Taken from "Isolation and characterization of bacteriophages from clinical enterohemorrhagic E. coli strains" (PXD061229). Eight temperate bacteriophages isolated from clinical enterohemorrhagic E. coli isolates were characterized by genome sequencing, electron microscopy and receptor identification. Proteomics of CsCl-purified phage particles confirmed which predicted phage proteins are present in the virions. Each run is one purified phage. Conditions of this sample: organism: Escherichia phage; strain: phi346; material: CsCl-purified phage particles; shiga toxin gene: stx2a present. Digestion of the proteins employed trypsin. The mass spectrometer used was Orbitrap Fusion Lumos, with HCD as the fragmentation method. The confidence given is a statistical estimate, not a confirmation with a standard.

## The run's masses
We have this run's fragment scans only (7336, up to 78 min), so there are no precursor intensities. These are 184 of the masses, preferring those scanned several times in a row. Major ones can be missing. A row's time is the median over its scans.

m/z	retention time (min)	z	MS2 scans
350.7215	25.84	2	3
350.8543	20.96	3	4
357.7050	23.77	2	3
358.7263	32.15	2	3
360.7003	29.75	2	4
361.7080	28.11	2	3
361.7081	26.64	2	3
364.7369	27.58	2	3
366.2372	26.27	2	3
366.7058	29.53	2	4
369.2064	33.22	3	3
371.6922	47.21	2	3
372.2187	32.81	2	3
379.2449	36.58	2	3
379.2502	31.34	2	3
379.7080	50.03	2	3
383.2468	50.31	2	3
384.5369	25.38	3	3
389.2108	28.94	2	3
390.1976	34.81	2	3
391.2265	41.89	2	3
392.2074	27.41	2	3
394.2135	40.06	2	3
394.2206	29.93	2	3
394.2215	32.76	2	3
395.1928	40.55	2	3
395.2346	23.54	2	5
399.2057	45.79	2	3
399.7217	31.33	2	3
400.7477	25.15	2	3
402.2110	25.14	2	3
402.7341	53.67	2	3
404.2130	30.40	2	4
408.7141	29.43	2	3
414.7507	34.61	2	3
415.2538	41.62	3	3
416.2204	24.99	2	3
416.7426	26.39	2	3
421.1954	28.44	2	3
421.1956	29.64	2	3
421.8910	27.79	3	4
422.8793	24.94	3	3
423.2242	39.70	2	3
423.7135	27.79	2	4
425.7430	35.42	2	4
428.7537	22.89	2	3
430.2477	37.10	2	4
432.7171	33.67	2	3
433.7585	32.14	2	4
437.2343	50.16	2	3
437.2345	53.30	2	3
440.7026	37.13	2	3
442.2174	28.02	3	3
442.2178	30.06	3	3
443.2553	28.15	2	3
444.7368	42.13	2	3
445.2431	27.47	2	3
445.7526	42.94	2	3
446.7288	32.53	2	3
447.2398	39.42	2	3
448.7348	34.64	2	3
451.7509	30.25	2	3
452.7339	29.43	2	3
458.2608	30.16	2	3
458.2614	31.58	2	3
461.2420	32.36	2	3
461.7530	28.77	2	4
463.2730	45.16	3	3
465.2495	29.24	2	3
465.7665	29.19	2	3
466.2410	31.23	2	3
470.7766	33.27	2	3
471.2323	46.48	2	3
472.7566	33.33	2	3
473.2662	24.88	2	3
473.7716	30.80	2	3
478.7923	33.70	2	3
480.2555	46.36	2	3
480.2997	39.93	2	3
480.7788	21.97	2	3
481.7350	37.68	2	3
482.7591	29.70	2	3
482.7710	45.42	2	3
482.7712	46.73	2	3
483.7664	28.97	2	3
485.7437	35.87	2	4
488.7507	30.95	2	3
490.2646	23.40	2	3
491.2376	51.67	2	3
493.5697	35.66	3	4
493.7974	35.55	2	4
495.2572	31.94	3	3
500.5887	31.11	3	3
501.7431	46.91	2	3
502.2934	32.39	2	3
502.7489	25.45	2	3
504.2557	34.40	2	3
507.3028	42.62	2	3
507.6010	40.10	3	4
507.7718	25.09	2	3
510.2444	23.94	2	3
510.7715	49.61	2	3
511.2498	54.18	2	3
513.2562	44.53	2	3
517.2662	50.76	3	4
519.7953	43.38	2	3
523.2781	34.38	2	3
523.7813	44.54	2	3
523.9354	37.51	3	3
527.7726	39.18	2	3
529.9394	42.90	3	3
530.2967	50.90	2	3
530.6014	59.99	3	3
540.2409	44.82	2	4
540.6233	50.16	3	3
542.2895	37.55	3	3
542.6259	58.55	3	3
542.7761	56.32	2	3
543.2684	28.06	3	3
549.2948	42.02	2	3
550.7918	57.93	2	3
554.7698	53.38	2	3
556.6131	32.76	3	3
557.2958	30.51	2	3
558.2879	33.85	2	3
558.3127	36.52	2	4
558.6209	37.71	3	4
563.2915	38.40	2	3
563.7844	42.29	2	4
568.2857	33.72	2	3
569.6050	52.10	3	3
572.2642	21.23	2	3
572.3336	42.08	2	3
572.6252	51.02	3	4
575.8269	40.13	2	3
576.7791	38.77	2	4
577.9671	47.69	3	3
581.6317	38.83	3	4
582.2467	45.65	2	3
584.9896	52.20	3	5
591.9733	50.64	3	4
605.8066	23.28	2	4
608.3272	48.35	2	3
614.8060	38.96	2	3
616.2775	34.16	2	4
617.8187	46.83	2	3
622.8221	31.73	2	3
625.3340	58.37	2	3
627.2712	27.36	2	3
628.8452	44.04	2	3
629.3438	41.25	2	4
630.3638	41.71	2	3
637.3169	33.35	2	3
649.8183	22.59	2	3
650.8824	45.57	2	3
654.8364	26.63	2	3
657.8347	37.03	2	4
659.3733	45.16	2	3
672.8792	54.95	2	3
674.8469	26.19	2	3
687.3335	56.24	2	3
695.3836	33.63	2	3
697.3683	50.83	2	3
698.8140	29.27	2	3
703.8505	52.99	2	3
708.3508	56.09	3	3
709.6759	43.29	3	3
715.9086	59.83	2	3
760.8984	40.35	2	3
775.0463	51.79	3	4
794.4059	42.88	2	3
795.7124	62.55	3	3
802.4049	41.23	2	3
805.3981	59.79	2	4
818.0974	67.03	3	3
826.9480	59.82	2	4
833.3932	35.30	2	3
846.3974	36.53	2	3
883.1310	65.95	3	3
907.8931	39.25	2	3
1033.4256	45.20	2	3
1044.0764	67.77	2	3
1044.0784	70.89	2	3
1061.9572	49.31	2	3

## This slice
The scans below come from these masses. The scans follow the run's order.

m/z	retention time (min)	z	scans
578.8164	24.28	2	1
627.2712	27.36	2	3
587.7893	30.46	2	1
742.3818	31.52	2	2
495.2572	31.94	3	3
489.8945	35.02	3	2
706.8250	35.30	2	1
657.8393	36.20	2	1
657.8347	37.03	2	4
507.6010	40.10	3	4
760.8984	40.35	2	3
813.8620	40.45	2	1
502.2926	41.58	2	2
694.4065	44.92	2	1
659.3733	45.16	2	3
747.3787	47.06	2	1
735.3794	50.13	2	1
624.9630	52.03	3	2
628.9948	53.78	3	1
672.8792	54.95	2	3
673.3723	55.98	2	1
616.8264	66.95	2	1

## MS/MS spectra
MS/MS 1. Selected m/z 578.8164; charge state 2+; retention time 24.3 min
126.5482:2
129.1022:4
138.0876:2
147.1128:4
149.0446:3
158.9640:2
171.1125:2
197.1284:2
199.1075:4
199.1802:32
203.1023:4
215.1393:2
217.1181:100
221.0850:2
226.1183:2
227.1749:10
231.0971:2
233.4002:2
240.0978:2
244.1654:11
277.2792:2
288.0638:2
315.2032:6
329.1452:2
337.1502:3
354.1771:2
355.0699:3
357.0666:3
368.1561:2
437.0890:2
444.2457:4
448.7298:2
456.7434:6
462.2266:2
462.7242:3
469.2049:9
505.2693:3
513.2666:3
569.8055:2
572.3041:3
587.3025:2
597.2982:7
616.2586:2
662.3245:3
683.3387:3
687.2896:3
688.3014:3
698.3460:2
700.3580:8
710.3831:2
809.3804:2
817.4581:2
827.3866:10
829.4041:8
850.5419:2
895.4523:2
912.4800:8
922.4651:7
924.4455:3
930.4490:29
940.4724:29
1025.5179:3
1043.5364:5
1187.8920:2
Sequence: ILTEQQEAPK
Confidence in the match: 99%
Fragment matches: 129.1022 = y1-H2O, 147.1128 = y1, 199.1802 = a2, 227.1749 = b2, 244.1654 = y2, 315.2032 = y3, 329.1452 = internal QEA, 444.2457 = y4, 513.2666 = y9-H2O++, 569.8055 = p-H2O++, 572.3041 = y5, 683.3387 = y6-NH3, 700.3580 = y6, 829.4041 = y7, 895.4523 = b8-H2O, 930.4490 = y8, 1025.5179 = y9-H2O, 1043.5364 = y9

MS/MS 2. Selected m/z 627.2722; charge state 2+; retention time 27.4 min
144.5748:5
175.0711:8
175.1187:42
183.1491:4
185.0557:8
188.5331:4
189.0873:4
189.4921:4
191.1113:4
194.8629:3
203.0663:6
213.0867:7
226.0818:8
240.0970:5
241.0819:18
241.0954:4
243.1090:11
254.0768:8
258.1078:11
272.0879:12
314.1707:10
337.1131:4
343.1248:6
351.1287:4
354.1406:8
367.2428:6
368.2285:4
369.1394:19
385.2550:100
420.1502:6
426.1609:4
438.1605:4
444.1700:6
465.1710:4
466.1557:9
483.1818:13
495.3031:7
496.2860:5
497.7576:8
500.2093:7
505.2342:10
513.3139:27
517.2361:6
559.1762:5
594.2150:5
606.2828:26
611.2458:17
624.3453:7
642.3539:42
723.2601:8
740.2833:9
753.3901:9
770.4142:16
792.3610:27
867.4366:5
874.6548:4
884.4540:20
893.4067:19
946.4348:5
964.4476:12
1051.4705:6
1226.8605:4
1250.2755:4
Sequence: DSSATWTSQDR
Confidence in the match: 99%
Fragment matches: 175.0711 = a2, 175.1187 = y1, 185.0557 = b2-H2O, 203.0663 = b2, 272.0879 = b3-H2O, 343.1248 = b4-H2O, 444.1700 = b5-H2O, 505.2342 = y4, 517.2361 = y9-H2O++, 606.2828 = y5, 792.3610 = y6, 893.4067 = y7, 946.4348 = y8-H2O, 964.4476 = y8, 1051.4705 = y9

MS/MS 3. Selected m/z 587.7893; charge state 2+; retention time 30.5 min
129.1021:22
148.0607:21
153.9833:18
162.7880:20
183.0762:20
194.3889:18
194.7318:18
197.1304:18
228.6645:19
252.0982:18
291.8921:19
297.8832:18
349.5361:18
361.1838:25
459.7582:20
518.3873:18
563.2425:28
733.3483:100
Sequence: EALQGISDADR
Confidence in the match: 90%
Fragment matches: 183.0762 = b2-H2O, 361.1838 = y3, 563.2425 = y5, 733.3483 = y7

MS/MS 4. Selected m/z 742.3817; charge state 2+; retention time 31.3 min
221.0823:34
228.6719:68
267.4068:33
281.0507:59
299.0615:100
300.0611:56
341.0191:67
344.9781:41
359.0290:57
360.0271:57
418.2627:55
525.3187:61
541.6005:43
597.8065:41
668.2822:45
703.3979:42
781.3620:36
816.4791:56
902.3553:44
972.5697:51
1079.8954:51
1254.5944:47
Sequence: MQDHGVIAVDTAVK
Confidence in the match: 90%
Fragment matches: 418.2627 = y4, 668.2822 = b6, 703.3979 = y7, 781.3620 = b7, 816.4791 = y8, 972.5697 = y10

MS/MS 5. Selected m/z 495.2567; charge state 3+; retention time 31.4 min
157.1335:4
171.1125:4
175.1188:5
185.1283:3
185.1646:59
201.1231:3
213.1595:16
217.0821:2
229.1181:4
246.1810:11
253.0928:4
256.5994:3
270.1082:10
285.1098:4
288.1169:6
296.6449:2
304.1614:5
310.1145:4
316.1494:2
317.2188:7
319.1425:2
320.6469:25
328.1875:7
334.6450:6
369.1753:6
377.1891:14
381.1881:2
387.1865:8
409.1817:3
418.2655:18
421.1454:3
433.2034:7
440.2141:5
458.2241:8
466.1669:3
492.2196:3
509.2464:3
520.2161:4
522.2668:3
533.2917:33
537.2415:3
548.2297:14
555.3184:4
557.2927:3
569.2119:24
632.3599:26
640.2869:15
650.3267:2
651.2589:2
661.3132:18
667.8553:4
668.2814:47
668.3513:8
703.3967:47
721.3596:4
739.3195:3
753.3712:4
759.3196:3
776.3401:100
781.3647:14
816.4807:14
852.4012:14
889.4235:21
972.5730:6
The same neutral mass as scan 4, at another charge and at about the same time. Recurring here: scan 4's b6, b7, y4, y7, y8 and y10.
Sequence: MQDHGVIAVDTAVK
Confidence in the match: 99%
Fragment matches: 157.1335 = internal IA-CO, 171.1125 = internal AV, 185.1283 = internal IA, 185.1646 = internal VI-CO, 201.1231 = y4-NH3++, 213.1595 = internal VI, 217.0821 = internal DT, 246.1810 = y2, 253.0928 = internal DH, 256.5994 = b4++, 270.1082 = internal DTA-H2O, 285.1098 = b5++, 288.1169 = internal DTA, 310.1145 = internal DHG, 316.1494 = internal VDT, 317.2188 = y3, 334.6450 = b6++, 387.1865 = internal AVDT, 409.1817 = internal DHGV, 418.2655 = y4, 533.2917 = y5, 555.3184 = y11++, 569.2119 = b5, 632.3599 = y6, 640.2869 = a6, 651.2589 = b6-NH3, 667.8553 = y13-H2O++, 668.2814 = b6, 668.3513 = y13-NH3++, 703.3967 = y7, 753.3712 = a7, 781.3647 = b7, 816.4807 = y8, 852.4012 = b8, 972.5730 = y10

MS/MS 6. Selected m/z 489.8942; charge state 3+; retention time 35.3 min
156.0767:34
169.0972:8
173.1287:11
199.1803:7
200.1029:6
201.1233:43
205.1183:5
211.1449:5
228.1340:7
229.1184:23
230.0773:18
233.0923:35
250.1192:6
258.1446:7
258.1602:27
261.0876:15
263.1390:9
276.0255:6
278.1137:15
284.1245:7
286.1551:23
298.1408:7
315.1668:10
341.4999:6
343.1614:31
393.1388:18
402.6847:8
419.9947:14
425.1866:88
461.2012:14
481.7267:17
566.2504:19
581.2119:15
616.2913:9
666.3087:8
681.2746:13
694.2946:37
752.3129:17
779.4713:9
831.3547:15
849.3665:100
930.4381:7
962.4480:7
Sequence: YNDIIPADHC[Carbamidomethyl]LH
Confidence in the match: 99%
Fragment matches: 156.0767 = y1, 169.0972 = internal PA, 201.1233 = internal DI-CO, 211.1449 = internal IP, 229.1184 = internal DI, 230.0773 = internal ND, 250.1192 = a2, 261.0876 = b2-NH3, 278.1137 = b2, 284.1245 = internal PAD, 343.1614 = internal NDI, 393.1388 = b3, 425.1866 = y7++, 481.7267 = y8++, 566.2504 = y4, 581.2119 = internal PADHC[Carbamidomethyl], 681.2746 = y5, 694.2946 = internal PADHC[Carbamidomethyl]L, 752.3129 = y6, 831.3547 = y7-H2O, 849.3665 = y7, 962.4480 = y8

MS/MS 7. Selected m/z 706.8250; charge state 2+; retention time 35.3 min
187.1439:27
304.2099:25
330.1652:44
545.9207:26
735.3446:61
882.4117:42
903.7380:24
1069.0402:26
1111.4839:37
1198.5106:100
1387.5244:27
Sequence: ITSGGDFMTEAQR
Confidence in the match: 90%
Fragment matches: 187.1439 = a2, 735.3446 = y6, 882.4117 = y7, 1111.4839 = y10, 1198.5106 = y11

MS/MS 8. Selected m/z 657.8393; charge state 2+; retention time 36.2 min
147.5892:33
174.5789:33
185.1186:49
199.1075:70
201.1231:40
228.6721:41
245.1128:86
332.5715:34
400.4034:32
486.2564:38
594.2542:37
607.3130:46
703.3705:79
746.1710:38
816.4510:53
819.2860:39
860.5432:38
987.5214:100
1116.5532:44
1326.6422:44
Sequence: TPEGNLISDVNR
Confidence in the match: 90%
Fragment matches: 199.1075 = b2, 201.1231 = internal IS, 607.3130 = y11++, 703.3705 = y6, 816.4510 = y7, 987.5214 = y9, 1116.5532 = y10

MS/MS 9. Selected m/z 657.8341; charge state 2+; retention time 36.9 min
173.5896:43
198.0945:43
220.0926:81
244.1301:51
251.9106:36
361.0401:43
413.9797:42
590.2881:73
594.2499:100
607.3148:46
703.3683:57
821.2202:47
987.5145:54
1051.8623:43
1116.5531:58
The same precursor as scan 8. The peaks in common include that scan's y6, y9, y10 and y11++.
Sequence: TPEGNLISDVNR
Confidence in the match: 90%
Fragment matches: 590.2881 = y5, 607.3148 = y11++, 703.3683 = y6, 987.5145 = y9, 1116.5531 = y10

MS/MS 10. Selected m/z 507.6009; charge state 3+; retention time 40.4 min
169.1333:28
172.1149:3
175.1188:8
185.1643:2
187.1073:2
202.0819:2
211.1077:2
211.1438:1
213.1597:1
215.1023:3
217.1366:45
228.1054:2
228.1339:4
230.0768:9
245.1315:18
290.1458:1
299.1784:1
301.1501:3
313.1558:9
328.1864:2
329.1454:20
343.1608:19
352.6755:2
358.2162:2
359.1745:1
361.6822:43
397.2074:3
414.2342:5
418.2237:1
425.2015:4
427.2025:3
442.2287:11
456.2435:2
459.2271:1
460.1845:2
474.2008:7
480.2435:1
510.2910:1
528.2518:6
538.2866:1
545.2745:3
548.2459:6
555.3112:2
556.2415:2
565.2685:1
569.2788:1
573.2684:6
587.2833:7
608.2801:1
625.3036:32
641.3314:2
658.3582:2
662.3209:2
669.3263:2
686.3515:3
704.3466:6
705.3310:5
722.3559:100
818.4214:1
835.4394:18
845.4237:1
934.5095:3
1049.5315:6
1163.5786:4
Sequence: IMINDVLPPTHDR
Confidence in the match: 99%
Fragment matches: 175.1188 = y1, 185.1643 = internal VL-CO, 187.1073 = internal DV-CO, 202.0819 = internal ND-CO, 211.1438 = internal LP, 213.1597 = internal VL, 215.1023 = internal DV, 217.1366 = a2, 228.1339 = internal IN, 230.0768 = internal ND, 245.1315 = b2, 290.1458 = y2, 313.1558 = y5++, 328.1864 = internal DVL, 329.1454 = internal NDV, 343.1608 = internal IND, 352.6755 = y6-H2O++, 358.2162 = b3, 359.1745 = internal MIN, 361.6822 = y6++, 418.2237 = y7++, 427.2025 = y3, 442.2287 = internal INDV, 474.2008 = internal MIND, 528.2518 = y4, 548.2459 = internal PPTHD, 569.2788 = b5-H2O, 587.2833 = b5, 608.2801 = y5-NH3, 625.3036 = y5, 658.3582 = a6, 669.3263 = b6-NH3, 686.3515 = b6, 705.3310 = y6-NH3, 722.3559 = y6, 818.4214 = y7-NH3, 835.4394 = y7, 934.5095 = y8, 1049.5315 = y9, 1163.5786 = y10

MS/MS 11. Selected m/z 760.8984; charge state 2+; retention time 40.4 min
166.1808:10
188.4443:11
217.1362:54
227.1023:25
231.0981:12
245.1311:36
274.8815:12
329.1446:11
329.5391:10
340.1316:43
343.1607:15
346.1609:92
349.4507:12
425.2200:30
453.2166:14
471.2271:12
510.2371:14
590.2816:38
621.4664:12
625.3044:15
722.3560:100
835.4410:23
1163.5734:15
Same neutral mass as scan 10, at another charge and at about the same time. Shared peaks include scan 10's b2, y5, y6, y7 and y10.
Sequence: IMINDVLPPTHDR
Confidence in the match: 90%
Fragment matches: 217.1362 = a2, 245.1311 = b2, 329.1446 = internal NDV, 343.1607 = internal IND, 510.2371 = y4-H2O, 625.3044 = y5, 722.3560 = y6, 835.4410 = y7, 1163.5734 = y10

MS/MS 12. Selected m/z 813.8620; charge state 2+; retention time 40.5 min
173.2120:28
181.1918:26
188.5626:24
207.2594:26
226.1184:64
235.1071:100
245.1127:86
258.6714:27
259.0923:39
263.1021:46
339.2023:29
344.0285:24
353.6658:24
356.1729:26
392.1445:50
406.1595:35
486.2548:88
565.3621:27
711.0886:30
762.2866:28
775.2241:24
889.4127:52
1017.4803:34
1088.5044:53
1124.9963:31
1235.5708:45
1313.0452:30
Sequence: DFEFAQSQFEHNK
Confidence in the match: 90%
Fragment matches: 235.1071 = a2, 263.1021 = b2, 392.1445 = b3, 889.4127 = y7, 1017.4803 = y8, 1088.5044 = y9, 1235.5708 = y10

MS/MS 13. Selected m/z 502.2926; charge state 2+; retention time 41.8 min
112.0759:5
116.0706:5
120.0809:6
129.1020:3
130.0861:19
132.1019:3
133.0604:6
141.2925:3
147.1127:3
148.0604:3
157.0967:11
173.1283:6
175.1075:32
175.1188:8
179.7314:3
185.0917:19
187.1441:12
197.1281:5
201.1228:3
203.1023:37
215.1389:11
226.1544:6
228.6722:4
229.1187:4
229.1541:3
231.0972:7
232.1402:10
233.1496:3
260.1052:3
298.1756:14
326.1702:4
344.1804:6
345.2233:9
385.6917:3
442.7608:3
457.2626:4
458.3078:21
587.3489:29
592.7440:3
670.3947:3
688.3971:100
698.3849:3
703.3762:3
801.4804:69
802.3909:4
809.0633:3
Sequence: TTITEIIGR
Confidence in the match: 99%
Fragment matches: 175.1075 = a2, 175.1188 = y1, 185.0917 = b2-H2O, 187.1441 = internal TI-CO, 197.1281 = internal TI-H2O, 203.1023 = b2, 215.1389 = internal TI, 231.0972 = internal TE, 232.1402 = y2, 298.1756 = b3-H2O, 326.1702 = internal ITE-H2O, 344.1804 = internal ITE, 345.2233 = y3, 442.7608 = y8-H2O++, 457.2626 = internal ITEI, 458.3078 = y4, 587.3489 = y5, 688.3971 = y6, 801.4804 = y7

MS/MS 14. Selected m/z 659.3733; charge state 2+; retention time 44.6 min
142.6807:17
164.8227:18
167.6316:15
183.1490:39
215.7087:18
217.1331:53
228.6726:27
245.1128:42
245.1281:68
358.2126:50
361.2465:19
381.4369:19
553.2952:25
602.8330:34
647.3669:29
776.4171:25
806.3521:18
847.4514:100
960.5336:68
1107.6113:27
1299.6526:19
Sequence: IPFIAQ[Deamidated]TGQTLK
Confidence in the match: 95%
Fragment matches: 183.1490 = a2, 217.1331 = internal PF-CO, 245.1281 = internal PF, 358.2126 = b3, 361.2465 = y3, 602.8330 = y11++, 647.3669 = y6, 776.4171 = y7, 847.4514 = y8, 960.5336 = y9, 1107.6113 = y10

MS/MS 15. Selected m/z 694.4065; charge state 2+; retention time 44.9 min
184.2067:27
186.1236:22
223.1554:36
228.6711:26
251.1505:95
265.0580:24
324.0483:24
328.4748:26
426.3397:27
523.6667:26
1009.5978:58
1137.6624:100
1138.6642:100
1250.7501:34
Sequence: HLGAPDLPLVISR
Confidence in the match: 90%
Fragment matches: 223.1554 = a2, 251.1505 = b2, 1009.5978 = y9, 1137.6624 = y11, 1138.6642 = y11 13C, 1250.7501 = y12

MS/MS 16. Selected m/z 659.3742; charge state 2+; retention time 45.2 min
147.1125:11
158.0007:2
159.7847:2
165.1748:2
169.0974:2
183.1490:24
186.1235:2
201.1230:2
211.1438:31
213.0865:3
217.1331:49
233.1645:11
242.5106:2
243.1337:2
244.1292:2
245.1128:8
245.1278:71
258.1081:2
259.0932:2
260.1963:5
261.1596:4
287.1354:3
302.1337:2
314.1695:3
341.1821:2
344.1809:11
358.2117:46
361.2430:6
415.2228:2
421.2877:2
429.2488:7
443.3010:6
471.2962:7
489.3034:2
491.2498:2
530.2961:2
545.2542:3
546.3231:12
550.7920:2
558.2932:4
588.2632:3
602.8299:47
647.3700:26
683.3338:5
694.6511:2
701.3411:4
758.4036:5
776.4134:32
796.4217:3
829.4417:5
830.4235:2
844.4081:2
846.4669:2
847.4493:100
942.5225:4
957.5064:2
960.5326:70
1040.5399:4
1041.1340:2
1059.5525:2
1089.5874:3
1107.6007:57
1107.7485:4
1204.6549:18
The same precursor as scan 14. Recurring here: scan 14's b3, y3, y6, y7, y8, y9, y10 and y11++.
Sequence: IPFIAQ[Deamidated]TGQTLK
Confidence in the match: 99%
Fragment matches: 147.1125 = y1, 183.1490 = a2, 211.1438 = b2, 217.1331 = internal PF-CO, 233.1645 = internal FI-CO, 245.1278 = internal PF, 260.1963 = y2, 261.1596 = internal FI, 287.1354 = internal TGQ, 302.1337 = internal AQ[Deamidated]T, 314.1695 = internal IAQ[Deamidated], 358.2117 = b3, 361.2430 = y3, 415.2228 = y8-H2O++, 429.2488 = internal PFIA, 443.3010 = a4, 471.2962 = b4, 489.3034 = y4, 546.3231 = y5, 558.2932 = internal PFIAQ[Deamidated], 602.8299 = y11++, 647.3700 = y6, 758.4036 = y7-H2O, 776.4134 = y7, 829.4417 = b8, 830.4235 = y8-NH3, 847.4493 = y8, 942.5225 = y9-H2O, 957.5064 = b9, 960.5326 = y9, 1040.5399 = b10-H2O, 1089.5874 = y10-H2O, 1107.6007 = y10, 1204.6549 = y11

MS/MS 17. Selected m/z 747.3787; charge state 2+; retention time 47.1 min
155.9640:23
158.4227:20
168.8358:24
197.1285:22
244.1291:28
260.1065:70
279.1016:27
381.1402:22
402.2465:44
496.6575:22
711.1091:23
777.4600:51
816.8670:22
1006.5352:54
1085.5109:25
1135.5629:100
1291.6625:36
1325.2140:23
Sequence: MAGVENDYLVNIR
Confidence in the match: 90%
Fragment matches: 260.1065 = b3, 402.2465 = y3, 777.4600 = y6, 1006.5352 = y8, 1135.5629 = y9, 1291.6625 = y11

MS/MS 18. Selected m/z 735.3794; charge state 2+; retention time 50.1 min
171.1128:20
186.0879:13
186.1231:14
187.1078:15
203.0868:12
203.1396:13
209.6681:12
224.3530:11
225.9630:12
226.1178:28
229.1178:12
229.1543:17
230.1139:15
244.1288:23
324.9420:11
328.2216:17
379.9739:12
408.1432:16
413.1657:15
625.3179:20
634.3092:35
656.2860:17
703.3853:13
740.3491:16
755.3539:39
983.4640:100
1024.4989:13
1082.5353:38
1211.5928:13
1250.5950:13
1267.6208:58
Sequence: DKPEDAVLDVQGIA
Confidence in the match: 85%
Also possible: other, 15%
Fragment matches: 171.1128 = internal AV, 186.0879 = internal QG, 203.1396 = y2, 226.1178 = b2-H2O, 229.1178 = internal LD, 244.1288 = b2, 413.1657 = internal PEDA, 625.3179 = internal PEDAVL, 634.3092 = b12++, 656.2860 = b6, 755.3539 = b7, 983.4640 = b9, 1082.5353 = b10, 1250.5950 = b12-NH3, 1267.6208 = b12

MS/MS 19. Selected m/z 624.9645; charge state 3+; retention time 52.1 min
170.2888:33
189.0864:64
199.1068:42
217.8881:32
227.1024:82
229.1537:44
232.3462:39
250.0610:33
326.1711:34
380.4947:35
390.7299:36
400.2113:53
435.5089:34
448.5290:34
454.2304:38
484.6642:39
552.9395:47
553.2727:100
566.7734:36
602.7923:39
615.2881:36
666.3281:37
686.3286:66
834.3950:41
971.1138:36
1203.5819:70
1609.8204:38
Sequence: ESPEVQAGEFLAHMAEK
Confidence in the match: 90%
Fragment matches: 189.0864 = a2, 326.1711 = internal PEV, 400.2113 = y7++, 454.2304 = internal PEVQ, 552.9395 = y15+++, 566.7734 = y10++, 615.2881 = y5, 666.3281 = y12++, 686.3286 = y6, 1203.5819 = y11

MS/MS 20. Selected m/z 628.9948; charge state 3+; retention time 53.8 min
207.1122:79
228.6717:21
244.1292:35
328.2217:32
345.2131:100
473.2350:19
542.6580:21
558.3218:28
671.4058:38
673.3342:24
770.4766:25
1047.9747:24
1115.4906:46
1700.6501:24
Sequence: AYDSLHDLAEVLNVPTK
Confidence in the match: 90%
Fragment matches: 207.1122 = a2, 345.2131 = y3, 558.3218 = y5, 671.4058 = y6, 770.4766 = y7, 1115.4906 = b10

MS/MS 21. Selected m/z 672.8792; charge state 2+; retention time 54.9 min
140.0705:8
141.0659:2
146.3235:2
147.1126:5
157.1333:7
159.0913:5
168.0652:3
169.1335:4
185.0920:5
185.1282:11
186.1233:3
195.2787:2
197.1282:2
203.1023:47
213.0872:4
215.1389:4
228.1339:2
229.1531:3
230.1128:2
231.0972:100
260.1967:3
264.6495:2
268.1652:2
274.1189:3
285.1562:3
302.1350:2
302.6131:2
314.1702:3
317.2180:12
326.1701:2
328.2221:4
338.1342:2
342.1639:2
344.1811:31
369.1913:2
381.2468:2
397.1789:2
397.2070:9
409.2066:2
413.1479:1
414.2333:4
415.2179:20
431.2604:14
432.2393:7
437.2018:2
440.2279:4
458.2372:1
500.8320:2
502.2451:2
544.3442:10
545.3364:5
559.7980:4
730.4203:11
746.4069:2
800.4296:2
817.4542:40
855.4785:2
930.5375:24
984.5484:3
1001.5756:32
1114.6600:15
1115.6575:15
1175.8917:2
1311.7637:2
Sequence: TEIAISWINGLK
Confidence in the match: 99%
Fragment matches: 147.1126 = y1, 157.1333 = internal IA-CO, 159.0913 = imm(W), 185.1282 = internal IA, 203.1023 = a2, 213.0872 = b2-H2O, 228.1339 = internal IN, 231.0972 = b2, 260.1967 = y2, 274.1189 = internal SW, 285.1562 = internal ING, 314.1702 = internal EIA, 317.2180 = y3, 326.1701 = b3-H2O, 344.1811 = b3, 397.2070 = b4-H2O, 414.2333 = y4-NH3, 415.2179 = b4, 431.2604 = y4, 458.2372 = internal AISW, 544.3442 = y5, 730.4203 = y6, 800.4296 = y7-NH3, 817.4542 = y7, 930.5375 = y8, 984.5484 = y9-NH3, 1001.5756 = y9, 1114.6600 = y10, 1115.6575 = y10 13C

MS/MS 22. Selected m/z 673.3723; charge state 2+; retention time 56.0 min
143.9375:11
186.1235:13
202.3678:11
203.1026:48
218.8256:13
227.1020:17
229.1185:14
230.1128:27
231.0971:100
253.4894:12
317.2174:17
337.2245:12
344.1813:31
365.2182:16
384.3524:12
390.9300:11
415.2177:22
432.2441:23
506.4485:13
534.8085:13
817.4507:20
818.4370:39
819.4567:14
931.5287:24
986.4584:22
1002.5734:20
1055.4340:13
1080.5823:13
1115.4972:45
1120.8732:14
Relative to scan 21, the neutral mass is about 0.99 Da heavier. The peaks in common include scan 21's b2, b3, b4 and y3. Shifted by that mass: scan 21's y4 to 432.2441, y7 to 818.4370, y8 to 931.5287.
Sequence: TEIAISWIN[Deamidated]GLK
Confidence in the match: 99%
Fragment matches: 203.1026 = a2, 229.1185 = internal IN[Deamidated], 231.0971 = b2, 317.2174 = y3, 344.1813 = b3, 415.2177 = b4, 432.2441 = y4, 818.4370 = y7, 931.5287 = y8

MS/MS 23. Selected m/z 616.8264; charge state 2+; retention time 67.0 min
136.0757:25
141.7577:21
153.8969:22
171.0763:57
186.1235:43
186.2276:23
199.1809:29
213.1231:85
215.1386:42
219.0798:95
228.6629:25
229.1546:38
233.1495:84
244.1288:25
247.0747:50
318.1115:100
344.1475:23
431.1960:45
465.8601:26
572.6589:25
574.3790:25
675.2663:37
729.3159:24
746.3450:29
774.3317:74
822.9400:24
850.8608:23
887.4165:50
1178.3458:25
Sequence: DMALEDVLIIT
Confidence in the match: 99%
Fragment matches: 215.1386 = y2-H2O, 219.0798 = a2, 233.1495 = y2, 247.0747 = b2, 318.1115 = b3, 344.1475 = internal EDV, 431.1960 = b4, 675.2663 = b6, 774.3317 = b7, 887.4165 = b8

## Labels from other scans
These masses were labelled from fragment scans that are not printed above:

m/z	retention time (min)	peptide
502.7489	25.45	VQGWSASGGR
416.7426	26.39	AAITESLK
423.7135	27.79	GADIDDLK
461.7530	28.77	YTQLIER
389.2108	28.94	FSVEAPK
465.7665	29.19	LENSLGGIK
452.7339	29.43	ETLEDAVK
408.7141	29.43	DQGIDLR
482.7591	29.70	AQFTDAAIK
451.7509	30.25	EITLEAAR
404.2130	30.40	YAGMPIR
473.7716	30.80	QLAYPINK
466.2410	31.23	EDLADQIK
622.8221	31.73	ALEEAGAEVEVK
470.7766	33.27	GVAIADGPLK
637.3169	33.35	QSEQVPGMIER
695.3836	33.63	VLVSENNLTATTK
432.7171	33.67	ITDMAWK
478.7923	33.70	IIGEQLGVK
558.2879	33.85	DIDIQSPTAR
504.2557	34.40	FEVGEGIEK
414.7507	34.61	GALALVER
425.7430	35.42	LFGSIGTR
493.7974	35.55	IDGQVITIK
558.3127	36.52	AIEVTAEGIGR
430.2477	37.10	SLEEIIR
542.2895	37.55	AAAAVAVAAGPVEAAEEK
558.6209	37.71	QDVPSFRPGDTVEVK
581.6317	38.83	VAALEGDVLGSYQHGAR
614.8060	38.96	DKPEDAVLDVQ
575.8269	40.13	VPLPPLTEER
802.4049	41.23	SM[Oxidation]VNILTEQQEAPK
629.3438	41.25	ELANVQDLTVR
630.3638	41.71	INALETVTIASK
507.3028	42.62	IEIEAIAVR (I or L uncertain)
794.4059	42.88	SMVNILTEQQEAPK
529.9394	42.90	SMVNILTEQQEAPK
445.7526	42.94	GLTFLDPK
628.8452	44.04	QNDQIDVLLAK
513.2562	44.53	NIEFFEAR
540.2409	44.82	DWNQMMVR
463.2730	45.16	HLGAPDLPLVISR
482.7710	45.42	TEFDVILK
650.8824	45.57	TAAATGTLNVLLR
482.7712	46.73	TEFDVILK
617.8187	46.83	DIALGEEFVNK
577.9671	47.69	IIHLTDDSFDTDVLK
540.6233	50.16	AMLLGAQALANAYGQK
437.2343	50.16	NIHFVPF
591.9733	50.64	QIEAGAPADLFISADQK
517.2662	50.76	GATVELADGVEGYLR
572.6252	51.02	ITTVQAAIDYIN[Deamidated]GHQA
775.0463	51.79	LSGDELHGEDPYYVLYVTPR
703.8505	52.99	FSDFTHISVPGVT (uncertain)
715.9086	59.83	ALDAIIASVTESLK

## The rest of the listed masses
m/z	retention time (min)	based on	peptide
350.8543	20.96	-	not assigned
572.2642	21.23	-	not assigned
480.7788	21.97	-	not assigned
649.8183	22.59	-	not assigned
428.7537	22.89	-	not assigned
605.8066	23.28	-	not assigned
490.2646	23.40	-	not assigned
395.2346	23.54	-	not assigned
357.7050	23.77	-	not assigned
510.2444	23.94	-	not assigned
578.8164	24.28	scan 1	ILTEQQEAPK
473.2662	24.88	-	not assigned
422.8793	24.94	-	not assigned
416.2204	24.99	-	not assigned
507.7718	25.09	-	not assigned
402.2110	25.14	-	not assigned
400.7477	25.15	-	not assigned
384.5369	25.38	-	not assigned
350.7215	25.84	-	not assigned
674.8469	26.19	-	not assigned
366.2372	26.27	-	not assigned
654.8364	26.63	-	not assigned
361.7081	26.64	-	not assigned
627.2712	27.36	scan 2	DSSATWTSQDR
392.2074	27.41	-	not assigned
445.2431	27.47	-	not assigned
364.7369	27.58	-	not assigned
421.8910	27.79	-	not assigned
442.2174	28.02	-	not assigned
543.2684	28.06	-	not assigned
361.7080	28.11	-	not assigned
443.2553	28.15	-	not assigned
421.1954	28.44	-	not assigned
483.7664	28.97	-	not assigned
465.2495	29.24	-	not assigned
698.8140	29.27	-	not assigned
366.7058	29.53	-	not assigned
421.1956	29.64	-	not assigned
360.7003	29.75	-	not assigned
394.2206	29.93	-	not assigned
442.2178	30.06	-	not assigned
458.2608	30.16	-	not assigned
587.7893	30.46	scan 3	EALQGISDADR
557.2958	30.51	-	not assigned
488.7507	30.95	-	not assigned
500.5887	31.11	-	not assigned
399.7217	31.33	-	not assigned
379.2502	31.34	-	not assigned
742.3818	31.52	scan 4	MQDHGVIAVDTAVK
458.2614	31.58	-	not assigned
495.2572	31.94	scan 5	MQDHGVIAVDTAVK
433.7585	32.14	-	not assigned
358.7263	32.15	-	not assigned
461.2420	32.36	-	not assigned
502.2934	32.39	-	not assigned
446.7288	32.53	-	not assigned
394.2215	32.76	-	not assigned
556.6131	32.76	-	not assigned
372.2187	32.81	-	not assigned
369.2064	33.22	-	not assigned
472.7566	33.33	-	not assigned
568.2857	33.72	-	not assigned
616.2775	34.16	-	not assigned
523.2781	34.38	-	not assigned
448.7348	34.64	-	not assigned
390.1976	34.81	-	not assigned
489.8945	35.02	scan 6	YNDIIPADHC[Carbamidomethyl]LH
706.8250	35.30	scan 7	ITSGGDFMTEAQR
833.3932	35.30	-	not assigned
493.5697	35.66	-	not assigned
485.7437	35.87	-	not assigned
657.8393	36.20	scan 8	TPEGNLISDVNR
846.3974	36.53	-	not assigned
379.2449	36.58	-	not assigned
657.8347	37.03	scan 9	TPEGNLISDVNR
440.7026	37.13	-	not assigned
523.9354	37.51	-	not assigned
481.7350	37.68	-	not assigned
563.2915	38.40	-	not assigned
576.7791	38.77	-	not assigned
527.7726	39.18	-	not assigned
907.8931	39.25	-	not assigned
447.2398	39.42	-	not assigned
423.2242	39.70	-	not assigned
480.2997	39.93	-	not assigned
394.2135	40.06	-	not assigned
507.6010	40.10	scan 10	IMINDVLPPTHDR
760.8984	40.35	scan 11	IMINDVLPPTHDR
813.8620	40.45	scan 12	DFEFAQSQFEHNK
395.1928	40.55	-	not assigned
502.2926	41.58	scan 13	TTITEIIGR
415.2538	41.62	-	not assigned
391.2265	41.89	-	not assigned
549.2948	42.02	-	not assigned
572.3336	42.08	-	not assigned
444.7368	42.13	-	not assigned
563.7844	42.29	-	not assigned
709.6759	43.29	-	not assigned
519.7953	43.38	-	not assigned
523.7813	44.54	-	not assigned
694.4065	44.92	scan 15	HLGAPDLPLVISR
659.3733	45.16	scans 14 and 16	IPFIAQ[Deamidated]TGQTLK
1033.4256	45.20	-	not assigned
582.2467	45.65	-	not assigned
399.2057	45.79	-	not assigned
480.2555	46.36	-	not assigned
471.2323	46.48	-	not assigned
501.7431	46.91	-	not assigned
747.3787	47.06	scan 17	MAGVENDYLVNIR
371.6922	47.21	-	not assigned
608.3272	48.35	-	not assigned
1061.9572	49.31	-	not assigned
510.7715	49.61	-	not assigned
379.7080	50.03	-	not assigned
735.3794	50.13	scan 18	DKPEDAVLDVQGIA
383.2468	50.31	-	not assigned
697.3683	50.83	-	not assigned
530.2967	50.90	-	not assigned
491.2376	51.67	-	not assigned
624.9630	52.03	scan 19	ESPEVQAGEFLAHMAEK
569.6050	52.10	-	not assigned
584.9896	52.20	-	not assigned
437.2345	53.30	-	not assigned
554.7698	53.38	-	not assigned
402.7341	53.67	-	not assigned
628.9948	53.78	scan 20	AYDSLHDLAEVLNVPTK
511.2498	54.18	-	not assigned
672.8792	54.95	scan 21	TEIAISWINGLK
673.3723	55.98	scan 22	TEIAISWIN[Deamidated]GLK
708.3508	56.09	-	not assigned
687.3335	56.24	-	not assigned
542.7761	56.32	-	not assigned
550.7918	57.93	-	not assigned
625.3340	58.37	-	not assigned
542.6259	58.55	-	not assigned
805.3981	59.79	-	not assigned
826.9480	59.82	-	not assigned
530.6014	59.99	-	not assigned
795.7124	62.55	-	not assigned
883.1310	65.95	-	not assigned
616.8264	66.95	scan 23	DMALEDVLIIT
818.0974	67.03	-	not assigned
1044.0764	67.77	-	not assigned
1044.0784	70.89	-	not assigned